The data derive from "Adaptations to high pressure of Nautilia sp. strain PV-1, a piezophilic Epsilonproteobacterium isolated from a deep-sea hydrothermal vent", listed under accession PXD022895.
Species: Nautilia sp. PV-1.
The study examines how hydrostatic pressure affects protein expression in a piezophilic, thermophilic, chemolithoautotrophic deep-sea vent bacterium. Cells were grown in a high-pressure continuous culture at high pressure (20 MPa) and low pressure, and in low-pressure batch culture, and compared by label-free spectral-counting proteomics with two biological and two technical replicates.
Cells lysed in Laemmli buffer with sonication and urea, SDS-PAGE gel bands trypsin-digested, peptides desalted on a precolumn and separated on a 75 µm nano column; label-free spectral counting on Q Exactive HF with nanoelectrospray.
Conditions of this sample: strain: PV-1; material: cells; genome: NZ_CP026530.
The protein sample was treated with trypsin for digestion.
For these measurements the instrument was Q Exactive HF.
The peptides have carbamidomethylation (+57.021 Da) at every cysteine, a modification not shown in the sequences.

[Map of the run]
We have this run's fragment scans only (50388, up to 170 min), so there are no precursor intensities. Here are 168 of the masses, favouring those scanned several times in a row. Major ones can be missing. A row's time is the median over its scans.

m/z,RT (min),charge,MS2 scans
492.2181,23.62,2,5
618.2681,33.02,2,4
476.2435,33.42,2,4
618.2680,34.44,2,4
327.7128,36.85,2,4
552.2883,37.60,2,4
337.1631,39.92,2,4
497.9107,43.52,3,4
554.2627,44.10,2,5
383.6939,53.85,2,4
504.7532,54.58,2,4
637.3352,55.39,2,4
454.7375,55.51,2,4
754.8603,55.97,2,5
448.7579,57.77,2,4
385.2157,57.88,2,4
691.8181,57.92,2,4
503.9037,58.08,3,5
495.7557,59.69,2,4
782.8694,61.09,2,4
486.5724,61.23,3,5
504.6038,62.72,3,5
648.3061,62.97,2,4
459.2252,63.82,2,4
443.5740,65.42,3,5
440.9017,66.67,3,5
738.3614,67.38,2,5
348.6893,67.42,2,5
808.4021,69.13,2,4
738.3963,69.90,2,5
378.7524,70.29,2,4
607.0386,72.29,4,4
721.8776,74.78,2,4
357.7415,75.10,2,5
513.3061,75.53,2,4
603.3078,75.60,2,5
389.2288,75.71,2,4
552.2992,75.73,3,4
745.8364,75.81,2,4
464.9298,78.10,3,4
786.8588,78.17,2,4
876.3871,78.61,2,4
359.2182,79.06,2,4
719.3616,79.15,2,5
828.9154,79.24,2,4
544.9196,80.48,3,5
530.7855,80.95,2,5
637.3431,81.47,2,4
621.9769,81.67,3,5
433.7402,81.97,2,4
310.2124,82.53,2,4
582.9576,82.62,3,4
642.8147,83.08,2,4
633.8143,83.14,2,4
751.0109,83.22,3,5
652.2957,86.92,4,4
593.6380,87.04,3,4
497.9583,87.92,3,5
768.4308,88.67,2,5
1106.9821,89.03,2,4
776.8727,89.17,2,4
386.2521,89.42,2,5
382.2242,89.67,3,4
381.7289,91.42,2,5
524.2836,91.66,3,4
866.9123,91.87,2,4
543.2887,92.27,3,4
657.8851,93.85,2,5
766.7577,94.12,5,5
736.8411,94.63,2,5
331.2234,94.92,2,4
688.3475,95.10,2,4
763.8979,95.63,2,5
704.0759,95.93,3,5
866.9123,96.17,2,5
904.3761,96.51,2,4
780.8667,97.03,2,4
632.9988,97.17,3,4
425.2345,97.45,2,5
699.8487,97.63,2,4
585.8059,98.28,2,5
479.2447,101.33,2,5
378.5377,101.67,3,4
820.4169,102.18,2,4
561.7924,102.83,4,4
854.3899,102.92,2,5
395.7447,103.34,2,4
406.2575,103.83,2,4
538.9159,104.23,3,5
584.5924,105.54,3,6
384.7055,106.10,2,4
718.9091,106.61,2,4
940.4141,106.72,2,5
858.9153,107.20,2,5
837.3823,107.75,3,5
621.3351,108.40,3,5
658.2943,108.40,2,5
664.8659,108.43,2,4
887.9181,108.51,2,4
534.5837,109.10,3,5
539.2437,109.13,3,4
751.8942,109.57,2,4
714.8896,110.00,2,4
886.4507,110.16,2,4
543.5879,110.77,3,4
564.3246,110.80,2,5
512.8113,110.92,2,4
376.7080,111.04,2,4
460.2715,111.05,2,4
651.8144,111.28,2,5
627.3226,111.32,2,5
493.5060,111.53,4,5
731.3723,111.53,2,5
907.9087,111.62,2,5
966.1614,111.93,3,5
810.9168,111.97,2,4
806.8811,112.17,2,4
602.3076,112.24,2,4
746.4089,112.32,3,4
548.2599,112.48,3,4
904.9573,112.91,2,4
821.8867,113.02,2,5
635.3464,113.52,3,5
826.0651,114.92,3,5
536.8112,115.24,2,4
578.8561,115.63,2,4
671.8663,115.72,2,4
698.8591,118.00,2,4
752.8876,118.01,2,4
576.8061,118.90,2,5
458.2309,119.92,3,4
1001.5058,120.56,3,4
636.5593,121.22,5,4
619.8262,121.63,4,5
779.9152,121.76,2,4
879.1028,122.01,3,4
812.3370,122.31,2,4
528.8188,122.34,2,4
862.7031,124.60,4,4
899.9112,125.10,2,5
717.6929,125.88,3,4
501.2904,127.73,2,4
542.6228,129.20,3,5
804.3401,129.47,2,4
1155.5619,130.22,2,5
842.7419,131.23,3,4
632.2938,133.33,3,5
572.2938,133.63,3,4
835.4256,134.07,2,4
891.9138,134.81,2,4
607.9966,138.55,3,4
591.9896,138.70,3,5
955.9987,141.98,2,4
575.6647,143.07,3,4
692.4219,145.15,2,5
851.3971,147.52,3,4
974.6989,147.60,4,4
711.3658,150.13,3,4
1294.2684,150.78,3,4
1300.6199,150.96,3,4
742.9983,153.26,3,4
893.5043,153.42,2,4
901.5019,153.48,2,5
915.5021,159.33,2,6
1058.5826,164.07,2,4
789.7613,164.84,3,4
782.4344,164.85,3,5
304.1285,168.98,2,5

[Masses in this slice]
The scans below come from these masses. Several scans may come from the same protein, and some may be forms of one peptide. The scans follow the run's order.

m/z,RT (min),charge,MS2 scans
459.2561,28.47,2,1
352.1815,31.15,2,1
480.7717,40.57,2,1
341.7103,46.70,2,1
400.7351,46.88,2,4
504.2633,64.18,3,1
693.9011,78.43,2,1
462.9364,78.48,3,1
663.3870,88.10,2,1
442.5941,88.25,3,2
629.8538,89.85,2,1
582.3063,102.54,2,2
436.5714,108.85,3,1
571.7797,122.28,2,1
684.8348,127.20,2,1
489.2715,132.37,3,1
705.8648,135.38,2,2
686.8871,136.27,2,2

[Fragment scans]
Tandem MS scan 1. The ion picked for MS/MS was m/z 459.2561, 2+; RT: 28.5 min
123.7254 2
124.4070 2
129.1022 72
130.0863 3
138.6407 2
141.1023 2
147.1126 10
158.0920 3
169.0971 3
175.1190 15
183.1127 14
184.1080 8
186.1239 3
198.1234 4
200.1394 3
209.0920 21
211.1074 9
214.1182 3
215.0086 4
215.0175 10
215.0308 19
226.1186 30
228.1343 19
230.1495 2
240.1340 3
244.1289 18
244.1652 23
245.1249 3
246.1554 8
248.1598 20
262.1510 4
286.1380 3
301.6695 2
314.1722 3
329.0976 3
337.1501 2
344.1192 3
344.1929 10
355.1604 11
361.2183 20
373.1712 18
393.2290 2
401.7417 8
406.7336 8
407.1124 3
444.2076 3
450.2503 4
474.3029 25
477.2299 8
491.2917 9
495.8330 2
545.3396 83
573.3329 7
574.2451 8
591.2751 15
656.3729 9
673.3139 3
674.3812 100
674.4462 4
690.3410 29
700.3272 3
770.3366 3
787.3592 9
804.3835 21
Candidates, best first: {"DKEAIVSR": "firm, 99%"}
Identified fragments: 674.38: y6 | 545.34: y5 | 226.12: b2-H2O | 474.30: y4 | 361.22: y3 | 373.17: b3 | 244.13: b2 | 175.12: y1 | 355.16: b3-H2O | 344.19: y3-NH3 | 401.74: y7^2+ | 262.15: y2 | 450.25: precursor-H2O^2+ | 444.21: b4 | 158.09: y1-NH3 | 245.12: y2-NH3 | 314.17: int(EAI) | 393.23: y7-NH3^2+

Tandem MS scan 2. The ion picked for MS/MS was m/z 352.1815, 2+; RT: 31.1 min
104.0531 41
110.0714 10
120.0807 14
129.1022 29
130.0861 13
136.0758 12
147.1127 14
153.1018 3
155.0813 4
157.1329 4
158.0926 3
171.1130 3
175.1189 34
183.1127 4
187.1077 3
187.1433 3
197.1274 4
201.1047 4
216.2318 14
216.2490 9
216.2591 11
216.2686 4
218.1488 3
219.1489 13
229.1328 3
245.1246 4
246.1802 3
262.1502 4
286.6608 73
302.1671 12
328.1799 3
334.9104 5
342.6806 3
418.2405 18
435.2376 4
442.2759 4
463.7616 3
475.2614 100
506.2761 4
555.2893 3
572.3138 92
Candidates, best first: {"MPGGVSR": "good, 90%"}
Identified fragments: 475.26: y5 | 572.31: y6 | 286.66: y6^2+ | 104.05: immonium M | 175.12: y1 | 418.24: y4 | 201.10: a2 | 245.12: y2-NH3 | 262.15: y2 | 155.08: int(PG) | 555.29: y6-NH3 | 158.09: y1-NH3 | 187.11: int(VS)

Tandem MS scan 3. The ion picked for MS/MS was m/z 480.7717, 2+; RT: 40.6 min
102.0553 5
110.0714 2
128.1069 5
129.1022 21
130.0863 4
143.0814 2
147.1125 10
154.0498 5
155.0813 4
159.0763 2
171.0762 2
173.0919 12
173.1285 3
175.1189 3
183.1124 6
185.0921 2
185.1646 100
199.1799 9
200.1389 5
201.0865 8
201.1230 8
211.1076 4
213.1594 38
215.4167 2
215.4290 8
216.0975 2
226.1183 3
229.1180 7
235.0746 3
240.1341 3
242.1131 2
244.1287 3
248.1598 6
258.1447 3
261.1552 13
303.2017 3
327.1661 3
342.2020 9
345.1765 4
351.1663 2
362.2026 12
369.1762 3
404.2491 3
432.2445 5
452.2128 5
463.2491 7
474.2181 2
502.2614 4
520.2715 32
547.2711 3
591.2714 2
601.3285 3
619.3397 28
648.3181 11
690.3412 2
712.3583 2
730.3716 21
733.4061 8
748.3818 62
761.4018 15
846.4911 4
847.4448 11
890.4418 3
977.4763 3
Candidates, best first: {"LVEVGTTNK": "firm, 99%"}
Identified fragments: 185.16: a2 | 748.38: y7 | 213.16: b2 | 520.27: y5 | 619.34: y6 | 730.37: y7-H2O | 129.10: y1-H2O | 261.16: y2 | 362.20: y3 | 847.44: y8 | 147.11: y1 | 342.20: b3 | 201.12: int(VE-CO) | 229.12: int(VE) | 463.25: y4 | 102.06: immonium E | 502.26: y5-H2O | 130.09: y1-NH3 | 345.18: y3-NH3 | 211.11: int(VE-H2O) | 601.33: y6-H2O | 258.14: int(VGT) | 240.13: int(VGT-H2O) | 244.13: y2-NH3 | 159.08: int(GT) | 216.10: int(TN)

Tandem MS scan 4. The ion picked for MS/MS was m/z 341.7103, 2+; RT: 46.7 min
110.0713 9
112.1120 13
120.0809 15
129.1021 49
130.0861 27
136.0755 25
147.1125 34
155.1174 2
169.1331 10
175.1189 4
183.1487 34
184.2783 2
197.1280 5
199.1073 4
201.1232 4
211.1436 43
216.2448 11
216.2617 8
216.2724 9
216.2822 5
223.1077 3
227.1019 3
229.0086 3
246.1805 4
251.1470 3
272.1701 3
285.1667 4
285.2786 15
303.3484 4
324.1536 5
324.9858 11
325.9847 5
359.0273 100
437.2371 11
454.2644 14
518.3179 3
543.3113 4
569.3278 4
Candidates, best first: no peptide assigned

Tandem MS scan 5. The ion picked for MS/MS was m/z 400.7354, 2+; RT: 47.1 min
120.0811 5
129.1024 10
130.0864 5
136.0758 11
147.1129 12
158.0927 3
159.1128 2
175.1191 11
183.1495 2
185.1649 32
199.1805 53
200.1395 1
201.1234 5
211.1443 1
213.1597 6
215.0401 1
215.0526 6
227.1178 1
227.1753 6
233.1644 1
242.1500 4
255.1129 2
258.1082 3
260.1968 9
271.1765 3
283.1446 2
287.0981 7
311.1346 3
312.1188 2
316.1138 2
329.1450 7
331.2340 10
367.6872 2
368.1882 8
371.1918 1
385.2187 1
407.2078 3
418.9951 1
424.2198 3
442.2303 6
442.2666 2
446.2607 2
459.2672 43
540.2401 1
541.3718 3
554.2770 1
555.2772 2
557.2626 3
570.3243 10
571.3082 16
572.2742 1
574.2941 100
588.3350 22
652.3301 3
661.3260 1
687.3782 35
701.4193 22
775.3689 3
Candidates, best first: {"IIDGNLR": "good, 95%"}
Identified fragments: 574.29: y5 | 199.18: a2 | 459.27: y4 | 687.38: y6 | 175.12: y1 | 287.10: int(DGN) | 227.18: b2 | 557.26: y5-NH3 | 158.09: y1-NH3 | 271.18: y2-NH3 | 385.22: y3-NH3

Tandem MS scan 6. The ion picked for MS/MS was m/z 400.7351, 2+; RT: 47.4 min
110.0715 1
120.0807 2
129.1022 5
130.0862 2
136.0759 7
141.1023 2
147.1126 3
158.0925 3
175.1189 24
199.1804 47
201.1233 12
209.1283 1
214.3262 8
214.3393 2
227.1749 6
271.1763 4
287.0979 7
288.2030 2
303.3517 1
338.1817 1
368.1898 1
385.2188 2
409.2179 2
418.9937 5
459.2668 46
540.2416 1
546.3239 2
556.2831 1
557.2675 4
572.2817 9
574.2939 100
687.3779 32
Same precursor as scan 5 and at about the same time. The peaks in common include that scan's b2, y1, y4, y5 and y6.
Candidates, best first: {"IIDGNLR": "firm, 99%"}
Identified fragments: 574.29: y5 | 199.18: a2 | 459.27: y4 | 687.38: y6 | 175.12: y1 | 287.10: int(DGN) | 227.17: b2 | 557.27: y5-NH3 | 271.18: y2-NH3 | 158.09: y1-NH3 | 288.20: y2 | 385.22: y3-NH3 | 556.28: y5-H2O

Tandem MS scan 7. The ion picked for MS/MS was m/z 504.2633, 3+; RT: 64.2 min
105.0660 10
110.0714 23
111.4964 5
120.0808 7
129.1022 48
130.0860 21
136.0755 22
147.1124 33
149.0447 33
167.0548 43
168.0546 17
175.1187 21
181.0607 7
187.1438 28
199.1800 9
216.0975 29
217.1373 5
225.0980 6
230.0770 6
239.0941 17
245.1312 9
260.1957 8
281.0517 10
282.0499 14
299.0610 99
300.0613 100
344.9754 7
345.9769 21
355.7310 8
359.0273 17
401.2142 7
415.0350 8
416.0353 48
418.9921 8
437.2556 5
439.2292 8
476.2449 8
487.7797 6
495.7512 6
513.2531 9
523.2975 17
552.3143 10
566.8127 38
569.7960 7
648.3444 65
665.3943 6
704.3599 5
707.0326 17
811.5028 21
Candidates, best first: unidentified

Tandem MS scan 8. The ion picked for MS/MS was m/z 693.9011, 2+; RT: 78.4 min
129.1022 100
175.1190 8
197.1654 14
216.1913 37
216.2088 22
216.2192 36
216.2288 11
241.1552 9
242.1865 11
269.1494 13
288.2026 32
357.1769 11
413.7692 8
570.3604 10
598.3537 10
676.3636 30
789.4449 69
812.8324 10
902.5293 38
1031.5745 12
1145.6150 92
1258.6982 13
Candidates, best first: {"KINELLTTGEIR": "firm, 99%"}
Identified fragments: 1145.62: y10 | 789.44: y7 | 902.53: y8 | 288.20: y2 | 676.36: y6 | 1258.70: y11 | 1031.57: y9 | 357.18: int(INE) | 242.19: b2 | 598.35: b5 | 570.36: a5 | 175.12: y1

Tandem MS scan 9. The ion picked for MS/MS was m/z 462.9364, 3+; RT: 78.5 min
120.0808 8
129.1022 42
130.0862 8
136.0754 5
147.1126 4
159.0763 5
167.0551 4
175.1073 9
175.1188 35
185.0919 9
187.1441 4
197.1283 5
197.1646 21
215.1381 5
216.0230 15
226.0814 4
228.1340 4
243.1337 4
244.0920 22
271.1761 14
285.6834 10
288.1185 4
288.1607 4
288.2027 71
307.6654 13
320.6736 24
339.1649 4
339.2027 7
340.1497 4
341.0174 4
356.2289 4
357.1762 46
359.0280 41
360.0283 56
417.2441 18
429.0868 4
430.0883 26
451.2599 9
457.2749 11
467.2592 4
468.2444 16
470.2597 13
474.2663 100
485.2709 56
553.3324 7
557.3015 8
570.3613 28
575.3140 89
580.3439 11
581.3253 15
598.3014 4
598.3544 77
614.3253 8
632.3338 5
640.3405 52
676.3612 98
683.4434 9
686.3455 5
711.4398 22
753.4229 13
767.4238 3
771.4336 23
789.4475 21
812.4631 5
Same neutral mass as scan 8, in a different charge state and at about the same time. Shared peaks include scan 8's b5, y1, y2, y6 and y7.
Candidates, best first: {"KINELLTTGEIR": "firm, 99%"}
Identified fragments: 474.27: y4 | 676.36: y6 | 575.31: y5 | 598.35: b5 | 288.20: y2 | 485.27: b4 | 357.18: int(INE) | 175.12: y1 | 570.36: a5 | 771.43: y7-H2O | 711.44: b6 | 244.09: int(NE) | 789.45: y7 | 417.24: y3 | 468.24: b4-NH3 | 581.33: b5-NH3 | 271.18: y2-NH3 | 470.26: int(INEL) | 580.34: b5-H2O | 457.27: b8^2+ | 683.44: a6 | 557.30: y5-H2O | 339.20: b3-NH3 | 159.08: int(TG) | 197.13: int(LT-H2O) | 215.14: int(LT) | 288.12: int(TGE) | 226.08: int(NE-H2O) | 243.13: int(EL) | 467.26: b4-H2O | 288.16: y5^2+ | 339.16: int(INE-H2O) | 228.13: int(IN) | 356.23: b3 | 187.14: int(LT-CO)

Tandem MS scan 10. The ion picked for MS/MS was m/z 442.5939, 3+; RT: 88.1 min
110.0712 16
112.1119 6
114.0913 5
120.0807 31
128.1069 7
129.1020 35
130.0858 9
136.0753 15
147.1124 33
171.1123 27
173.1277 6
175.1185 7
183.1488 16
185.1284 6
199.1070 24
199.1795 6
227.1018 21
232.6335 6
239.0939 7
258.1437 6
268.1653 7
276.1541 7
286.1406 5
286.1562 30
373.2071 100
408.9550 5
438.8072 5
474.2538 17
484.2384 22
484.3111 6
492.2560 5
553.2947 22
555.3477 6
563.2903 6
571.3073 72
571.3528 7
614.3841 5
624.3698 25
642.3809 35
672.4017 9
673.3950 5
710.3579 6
Candidates, best first: {"KLELASIPTPEK": "firm, 99%"}
Identified fragments: 373.21: y3 | 571.31: y5 | 129.10: y1-H2O | 642.38: b6 | 147.11: y1 | 286.16: y5^2+ | 171.11: int(PT-CO) | 624.37: b6-H2O | 199.11: int(PT) | 553.29: y5-H2O | 227.10: int(PE) | 474.25: y4 | 130.09: y1-NH3 | 276.15: y2 | 555.35: b5 | 484.31: b4 | 258.14: y2-H2O | 185.13: int(LA) | 614.38: a6

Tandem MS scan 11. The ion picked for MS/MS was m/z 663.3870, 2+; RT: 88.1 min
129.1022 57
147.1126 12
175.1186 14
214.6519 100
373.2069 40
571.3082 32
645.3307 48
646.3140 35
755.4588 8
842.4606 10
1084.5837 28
The same neutral mass as scan 10, at another charge and at about the same time. The peaks in common include scan 10's y1, y3 and y5.
Candidates, best first: {"KLELASIPTPEK": "good, 90%"}
Identified fragments: 129.10: y1-H2O | 373.21: y3 | 571.31: y5 | 1084.58: y10 | 147.11: y1 | 842.46: y8 | 755.46: b7

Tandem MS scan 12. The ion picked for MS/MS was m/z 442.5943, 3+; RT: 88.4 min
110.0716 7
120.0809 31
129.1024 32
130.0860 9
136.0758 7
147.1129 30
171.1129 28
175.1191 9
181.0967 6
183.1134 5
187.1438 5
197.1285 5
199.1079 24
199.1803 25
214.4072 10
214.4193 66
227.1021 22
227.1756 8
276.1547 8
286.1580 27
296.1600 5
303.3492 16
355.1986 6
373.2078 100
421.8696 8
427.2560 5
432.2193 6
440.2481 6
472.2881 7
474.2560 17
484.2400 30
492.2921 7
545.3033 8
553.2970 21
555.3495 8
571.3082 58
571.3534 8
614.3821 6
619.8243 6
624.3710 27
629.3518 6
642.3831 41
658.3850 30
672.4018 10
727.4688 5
Same precursor as scan 10 and at about the same time. Shared peaks include scan 10's b5, b6, y1, y2, y3, y4, y5 and y5^2+.
Candidates, best first: {"KLELASIPTPEK": "firm, 99%"}
Identified fragments: 373.21: y3 | 571.31: y5 | 642.38: b6 | 129.10: y1-H2O | 147.11: y1 | 171.11: int(PT-CO) | 624.37: b6-H2O | 286.16: y5^2+ | 199.11: int(PT) | 227.10: int(PE) | 553.30: y5-H2O | 474.26: y4 | 130.09: y1-NH3 | 276.15: y2 | 555.35: b5 | 181.10: int(PT-H2O) | 355.20: y3-H2O | 427.26: int(LELA) | 296.16: int(PTP)

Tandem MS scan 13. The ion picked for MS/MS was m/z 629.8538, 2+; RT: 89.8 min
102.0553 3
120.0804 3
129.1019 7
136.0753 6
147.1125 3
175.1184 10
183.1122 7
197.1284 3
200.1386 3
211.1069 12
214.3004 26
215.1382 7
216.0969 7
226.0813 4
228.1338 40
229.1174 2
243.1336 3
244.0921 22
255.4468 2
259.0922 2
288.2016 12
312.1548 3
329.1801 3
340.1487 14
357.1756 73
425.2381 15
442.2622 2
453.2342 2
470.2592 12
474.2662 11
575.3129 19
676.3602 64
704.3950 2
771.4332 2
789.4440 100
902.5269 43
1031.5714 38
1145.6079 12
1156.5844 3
Against scan 9, this peptide measures about 128.09 Da lighter. The peaks in common include that scan's y1, y2, y4, y5, y6 and y7. Shifted by that mass: that scan's b3 to 228.13 (b2 here), b4 to 357.18 (b3 here), b5 to 470.26 (b4 here).
Candidates, best first: {"INELLTTGEIR": "firm, 99%"}
Identified fragments: 789.44: y7 | 357.18: b3 | 676.36: y6 | 902.53: y8 | 228.13: b2 | 1031.57: y9 | 244.09: int(NE) | 575.31: y5 | 340.15: b3-NH3 | 1145.61: y10 | 288.20: y2 | 211.11: b2-NH3 | 470.26: b4 | 474.27: y4 | 175.12: y1 | 216.10: int(NE-CO) | 215.14: int(LT) | 226.08: int(NE-H2O) | 243.13: int(EL) | 200.14: a2 | 102.06: immonium E | 329.18: a3 | 197.13: int(LT-H2O) | 453.23: b4-NH3 | 771.43: y7-H2O | 442.26: a4

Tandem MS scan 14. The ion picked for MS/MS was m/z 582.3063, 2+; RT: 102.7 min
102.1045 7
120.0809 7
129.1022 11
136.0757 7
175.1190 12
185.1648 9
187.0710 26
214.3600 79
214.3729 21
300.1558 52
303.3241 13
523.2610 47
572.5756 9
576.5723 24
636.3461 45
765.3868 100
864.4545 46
Candidates, best first: {"GELVEIGGSFR": "firm, 99%"}
Identified fragments: 765.39: y7 | 300.16: b3 | 523.26: y5 | 864.45: y8 | 636.35: y6 | 187.07: b2 | 175.12: y1 | 120.08: immonium F

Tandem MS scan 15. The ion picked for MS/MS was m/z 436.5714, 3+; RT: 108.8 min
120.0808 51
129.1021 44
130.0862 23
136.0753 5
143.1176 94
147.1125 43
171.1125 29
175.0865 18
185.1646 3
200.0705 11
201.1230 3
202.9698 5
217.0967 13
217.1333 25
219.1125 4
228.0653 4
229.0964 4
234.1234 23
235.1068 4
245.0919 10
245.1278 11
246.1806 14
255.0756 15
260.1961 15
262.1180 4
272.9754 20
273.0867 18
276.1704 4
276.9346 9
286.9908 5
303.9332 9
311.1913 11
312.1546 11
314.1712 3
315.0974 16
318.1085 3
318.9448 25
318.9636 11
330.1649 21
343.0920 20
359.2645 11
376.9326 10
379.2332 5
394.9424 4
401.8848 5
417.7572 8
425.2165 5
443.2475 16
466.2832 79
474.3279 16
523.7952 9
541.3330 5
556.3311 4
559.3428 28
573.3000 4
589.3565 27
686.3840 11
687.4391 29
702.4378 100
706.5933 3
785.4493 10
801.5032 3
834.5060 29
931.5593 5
Candidates, best first: {"NFDPFKAEIVK": "firm, 99%"}
Identified fragments: 466.28: y8^2+ | 120.08: immonium F | 129.10: y1-H2O | 147.11: y1 | 687.44: y6 | 834.51: y7 | 559.34: y5 | 234.12: a2 | 130.09: y1-NH3 | 246.18: y2 | 311.19: y8^3+ | 359.26: y3 | 686.38: int(PFKAEI) | 245.09: b2-NH3 | 523.80: y9^2+ | 417.76: y7^2+ | 541.33: y5-H2O | 931.56: y8 | 262.12: b2 | 573.30: int(PFKAE) | 314.17: int(AEI)

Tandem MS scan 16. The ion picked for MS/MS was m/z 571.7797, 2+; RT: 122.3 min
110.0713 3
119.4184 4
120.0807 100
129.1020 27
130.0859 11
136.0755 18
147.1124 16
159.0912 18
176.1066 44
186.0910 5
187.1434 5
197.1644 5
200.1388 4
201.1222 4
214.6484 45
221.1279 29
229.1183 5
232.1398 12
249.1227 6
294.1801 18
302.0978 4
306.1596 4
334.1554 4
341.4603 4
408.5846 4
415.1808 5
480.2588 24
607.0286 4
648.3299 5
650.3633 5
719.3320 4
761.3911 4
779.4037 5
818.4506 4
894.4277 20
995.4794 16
Candidates, best first: {"FTDEGIWFK": "firm, 99%"}
Identified fragments: 120.08: immonium F | 221.13: a2 | 129.10: y1-H2O | 480.26: y3 | 894.43: y7 | 159.09: immonium W | 294.18: y2 | 995.48: y8 | 147.11: y1 | 130.09: y1-NH3 | 249.12: b2 | 779.40: y6 | 415.18: int(DEGI) | 650.36: y5 | 306.16: int(WF-CO) | 334.16: int(WF) | 761.39: y6-H2O | 302.10: int(DEG)

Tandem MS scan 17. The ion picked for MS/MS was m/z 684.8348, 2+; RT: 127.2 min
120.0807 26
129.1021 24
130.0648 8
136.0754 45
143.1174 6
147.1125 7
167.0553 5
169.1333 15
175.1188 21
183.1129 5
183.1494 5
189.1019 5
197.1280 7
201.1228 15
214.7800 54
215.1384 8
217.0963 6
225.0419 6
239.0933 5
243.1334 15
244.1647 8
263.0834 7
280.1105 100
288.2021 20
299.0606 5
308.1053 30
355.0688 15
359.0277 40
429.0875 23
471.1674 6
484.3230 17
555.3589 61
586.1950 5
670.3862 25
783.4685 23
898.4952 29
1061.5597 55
Candidates, best first: {"CFYDLDAPVLR": "firm, 99%"}
Identified fragments: 280.11: a2 | 555.36: y5 | 1061.56: y9 | 136.08: immonium Y | 308.11: b2 | 898.50: y8 | 120.08: immonium F | 670.39: y6 | 783.47: y7 | 175.12: y1 | 288.20: y2 | 484.32: y4 | 169.13: int(PV-CO) | 197.13: int(PV) | 471.17: b3 | 586.20: b4

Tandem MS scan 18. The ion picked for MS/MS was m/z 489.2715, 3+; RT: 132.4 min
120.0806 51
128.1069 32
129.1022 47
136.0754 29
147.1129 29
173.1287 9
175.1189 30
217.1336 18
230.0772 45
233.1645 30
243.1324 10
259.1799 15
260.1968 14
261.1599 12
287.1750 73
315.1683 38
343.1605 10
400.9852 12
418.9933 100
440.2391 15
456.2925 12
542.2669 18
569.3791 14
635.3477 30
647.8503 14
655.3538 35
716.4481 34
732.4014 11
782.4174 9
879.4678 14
Candidates, best first: unassigned

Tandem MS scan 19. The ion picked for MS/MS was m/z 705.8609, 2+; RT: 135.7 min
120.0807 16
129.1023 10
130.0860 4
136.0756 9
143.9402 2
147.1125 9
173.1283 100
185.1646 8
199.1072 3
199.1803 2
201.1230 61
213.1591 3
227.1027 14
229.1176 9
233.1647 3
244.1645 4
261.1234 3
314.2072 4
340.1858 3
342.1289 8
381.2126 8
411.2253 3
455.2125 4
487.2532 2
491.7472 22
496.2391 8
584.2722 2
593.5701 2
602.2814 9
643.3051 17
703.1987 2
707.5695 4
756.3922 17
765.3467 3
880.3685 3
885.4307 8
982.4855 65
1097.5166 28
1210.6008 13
Candidates, best first: {"SLIDPEIFDYAK": "firm, 99%"}
Identified fragments: 173.13: a2 | 982.49: y8 | 201.12: b2 | 1097.52: y9 | 491.75: y8^2+ | 643.31: y5 | 756.39: y6 | 120.08: immonium F | 227.10: int(PE) | 1210.60: y10 | 129.10: y1-H2O | 229.12: int(ID) | 602.28: int(PEIFD) | 147.11: y1 | 136.08: immonium Y | 381.21: y3 | 342.13: int(DPE) | 885.43: y7 | 496.24: y4 | 455.21: int(IDPE) | 130.09: y1-NH3 | 314.21: b3 | 765.35: int(PEIFDY) | 340.19: int(PEI) | 411.23: b4-H2O | 199.11: int(PE-CO) | 487.25: int(PEIF)

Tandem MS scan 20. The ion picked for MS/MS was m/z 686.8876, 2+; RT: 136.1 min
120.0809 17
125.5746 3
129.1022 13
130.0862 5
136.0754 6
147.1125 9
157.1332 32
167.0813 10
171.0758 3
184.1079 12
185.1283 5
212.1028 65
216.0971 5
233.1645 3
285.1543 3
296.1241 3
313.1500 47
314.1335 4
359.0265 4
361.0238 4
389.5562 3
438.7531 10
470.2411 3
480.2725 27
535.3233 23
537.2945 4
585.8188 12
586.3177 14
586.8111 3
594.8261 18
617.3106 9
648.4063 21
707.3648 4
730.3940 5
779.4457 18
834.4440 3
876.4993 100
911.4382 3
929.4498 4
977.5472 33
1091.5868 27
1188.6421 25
Candidates, best first: {"AIPNTPMLGAFIK": "firm, 99%"}
Identified fragments: 876.50: y8 | 212.10: int(PN) | 313.15: int(PNT) | 977.55: y9 | 157.13: a2 | 1091.59: y10 | 480.27: y9-H2O^2+ | 1188.64: y11 | 535.32: y5 | 648.41: y6 | 594.83: y11^2+ | 779.45: y7 | 120.08: immonium F | 586.32: y11-H2O^2+ iso1 | 129.10: y1-H2O | 184.11: int(PN-CO) | 585.82: y11-H2O^2+ | 438.75: y8^2+ | 617.31: int(PMLGAF) | 147.11: y1 | 216.10: int(NT) | 185.13: b2 | 130.09: y1-NH3 | 537.29: y10-H2O^2+ | 470.24: int(PMLGA)

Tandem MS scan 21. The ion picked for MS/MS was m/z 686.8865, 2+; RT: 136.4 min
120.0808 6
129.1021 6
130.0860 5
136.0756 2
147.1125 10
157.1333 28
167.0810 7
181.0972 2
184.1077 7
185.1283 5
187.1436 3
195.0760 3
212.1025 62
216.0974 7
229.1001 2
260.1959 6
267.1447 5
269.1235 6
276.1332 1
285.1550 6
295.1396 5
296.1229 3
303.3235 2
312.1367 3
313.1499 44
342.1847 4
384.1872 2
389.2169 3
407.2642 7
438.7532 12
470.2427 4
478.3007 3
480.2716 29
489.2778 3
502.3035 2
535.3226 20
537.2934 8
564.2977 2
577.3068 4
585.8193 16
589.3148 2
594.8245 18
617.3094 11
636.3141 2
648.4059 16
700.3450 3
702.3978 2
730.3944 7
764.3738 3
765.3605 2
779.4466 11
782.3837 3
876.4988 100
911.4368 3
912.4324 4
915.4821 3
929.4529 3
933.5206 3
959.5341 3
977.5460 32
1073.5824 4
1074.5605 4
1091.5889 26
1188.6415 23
The same precursor as scan 20 and at about the same time. Shared peaks include that scan's y6, y7, y8, y8^2+, y9, y10, y11 and y11^2+.
Candidates, best first: {"AIPNTPMLGAFIK": "firm, 99%"}
Identified fragments: 876.50: y8 | 212.10: int(PN) | 313.15: int(PNT) | 977.55: y9 | 480.27: y9-H2O^2+ | 157.13: a2 | 1091.59: y10 | 1188.64: y11 | 535.32: y5 | 594.82: y11^2+ | 648.41: y6 | 585.82: y11-H2O^2+ | 438.75: y8^2+ | 617.31: int(PMLGAF) | 779.45: y7 | 147.11: y1 | 537.29: y10-H2O^2+ | 184.11: int(PN-CO) | 216.10: int(NT) | 407.26: y3 | 260.20: y2 | 120.08: immonium F | 129.10: y1-H2O | 130.09: y1-NH3 | 185.13: b2 | 295.14: int(PNT-H2O) | 470.24: int(PMLGA) | 1073.58: y10-H2O | 342.18: int(PML) | 1074.56: y10-NH3 | 489.28: y9^2+ | 478.30: y4 | 959.53: y9-H2O | 389.22: int(LGAF) | 229.10: int(PM) | 276.13: int(GAF)

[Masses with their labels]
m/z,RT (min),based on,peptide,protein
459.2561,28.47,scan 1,DKEAIVSR,selA
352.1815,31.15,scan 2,MPGGVSR,Pyruvate dehydrogenase E1 component beta subunit (B9L966)
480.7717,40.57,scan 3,LVEVGTTNK,selA
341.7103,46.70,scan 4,not assigned,-
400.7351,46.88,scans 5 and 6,IIDGNLR,Pyruvate synthase subunit PorC (B9L7Q6)
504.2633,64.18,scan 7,not assigned,-
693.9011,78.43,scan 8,KINELLTTGEIR,fliL
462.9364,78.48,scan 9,KINELLTTGEIR,fliL
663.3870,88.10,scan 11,KLELASIPTPEK,Pyruvate dehydrogenase E1 component beta subunit (B9L966)
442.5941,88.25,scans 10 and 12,KLELASIPTPEK,Pyruvate dehydrogenase E1 component beta subunit (B9L966)
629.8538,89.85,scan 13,INELLTTGEIR,fliL
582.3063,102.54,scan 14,GELVEIGGSFR,selA
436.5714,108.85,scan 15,NFDPFKAEIVK,Pyruvate dehydrogenase E1 component beta subunit (B9L966)
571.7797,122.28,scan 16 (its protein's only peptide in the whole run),FTDEGIWFK,tgt (rests on one peptide)
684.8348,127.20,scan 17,CFYDLDAPVLR,Pyruvate dehydrogenase E1 component beta subunit (B9L966)
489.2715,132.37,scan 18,not assigned,-
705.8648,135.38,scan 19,SLIDPEIFDYAK,selA
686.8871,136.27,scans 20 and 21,AIPNTPMLGAFIK,Pyruvate synthase subunit PorC (B9L7Q6)

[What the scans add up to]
- Scans 1, 3, 14 and 19: 4 peptides of L-seryl-tRNA(Sec) selenium transferase (selA, B9L5S9, Nautilia profundicola). These scans cover residues 87-98, 156-174 and 186-194 of its 448 residues.
- Scans 2, 10, 11, 12, 15 and 17: 4 peptides of Pyruvate dehydrogenase E1 component beta subunit (NAMH_0771, B9L966, Nautilia profundicola). These scans cover residues 114-120, 185-195, 276-286 and 299-310 of its 324 residues.
- Scans 5, 6, 20 and 21: 2 peptides of Pyruvate synthase subunit PorC (NAMH_0240, B9L7Q6, Nautilia profundicola). These scans cover residues 132-144 and 169-175 of its 185 residues.
- Scans 8, 9 and 13: 2 peptides of Flagellar protein FliL (fliL, B9L9R9, Nautilia profundicola). These scans cover residues 152-163 of its 173 residues.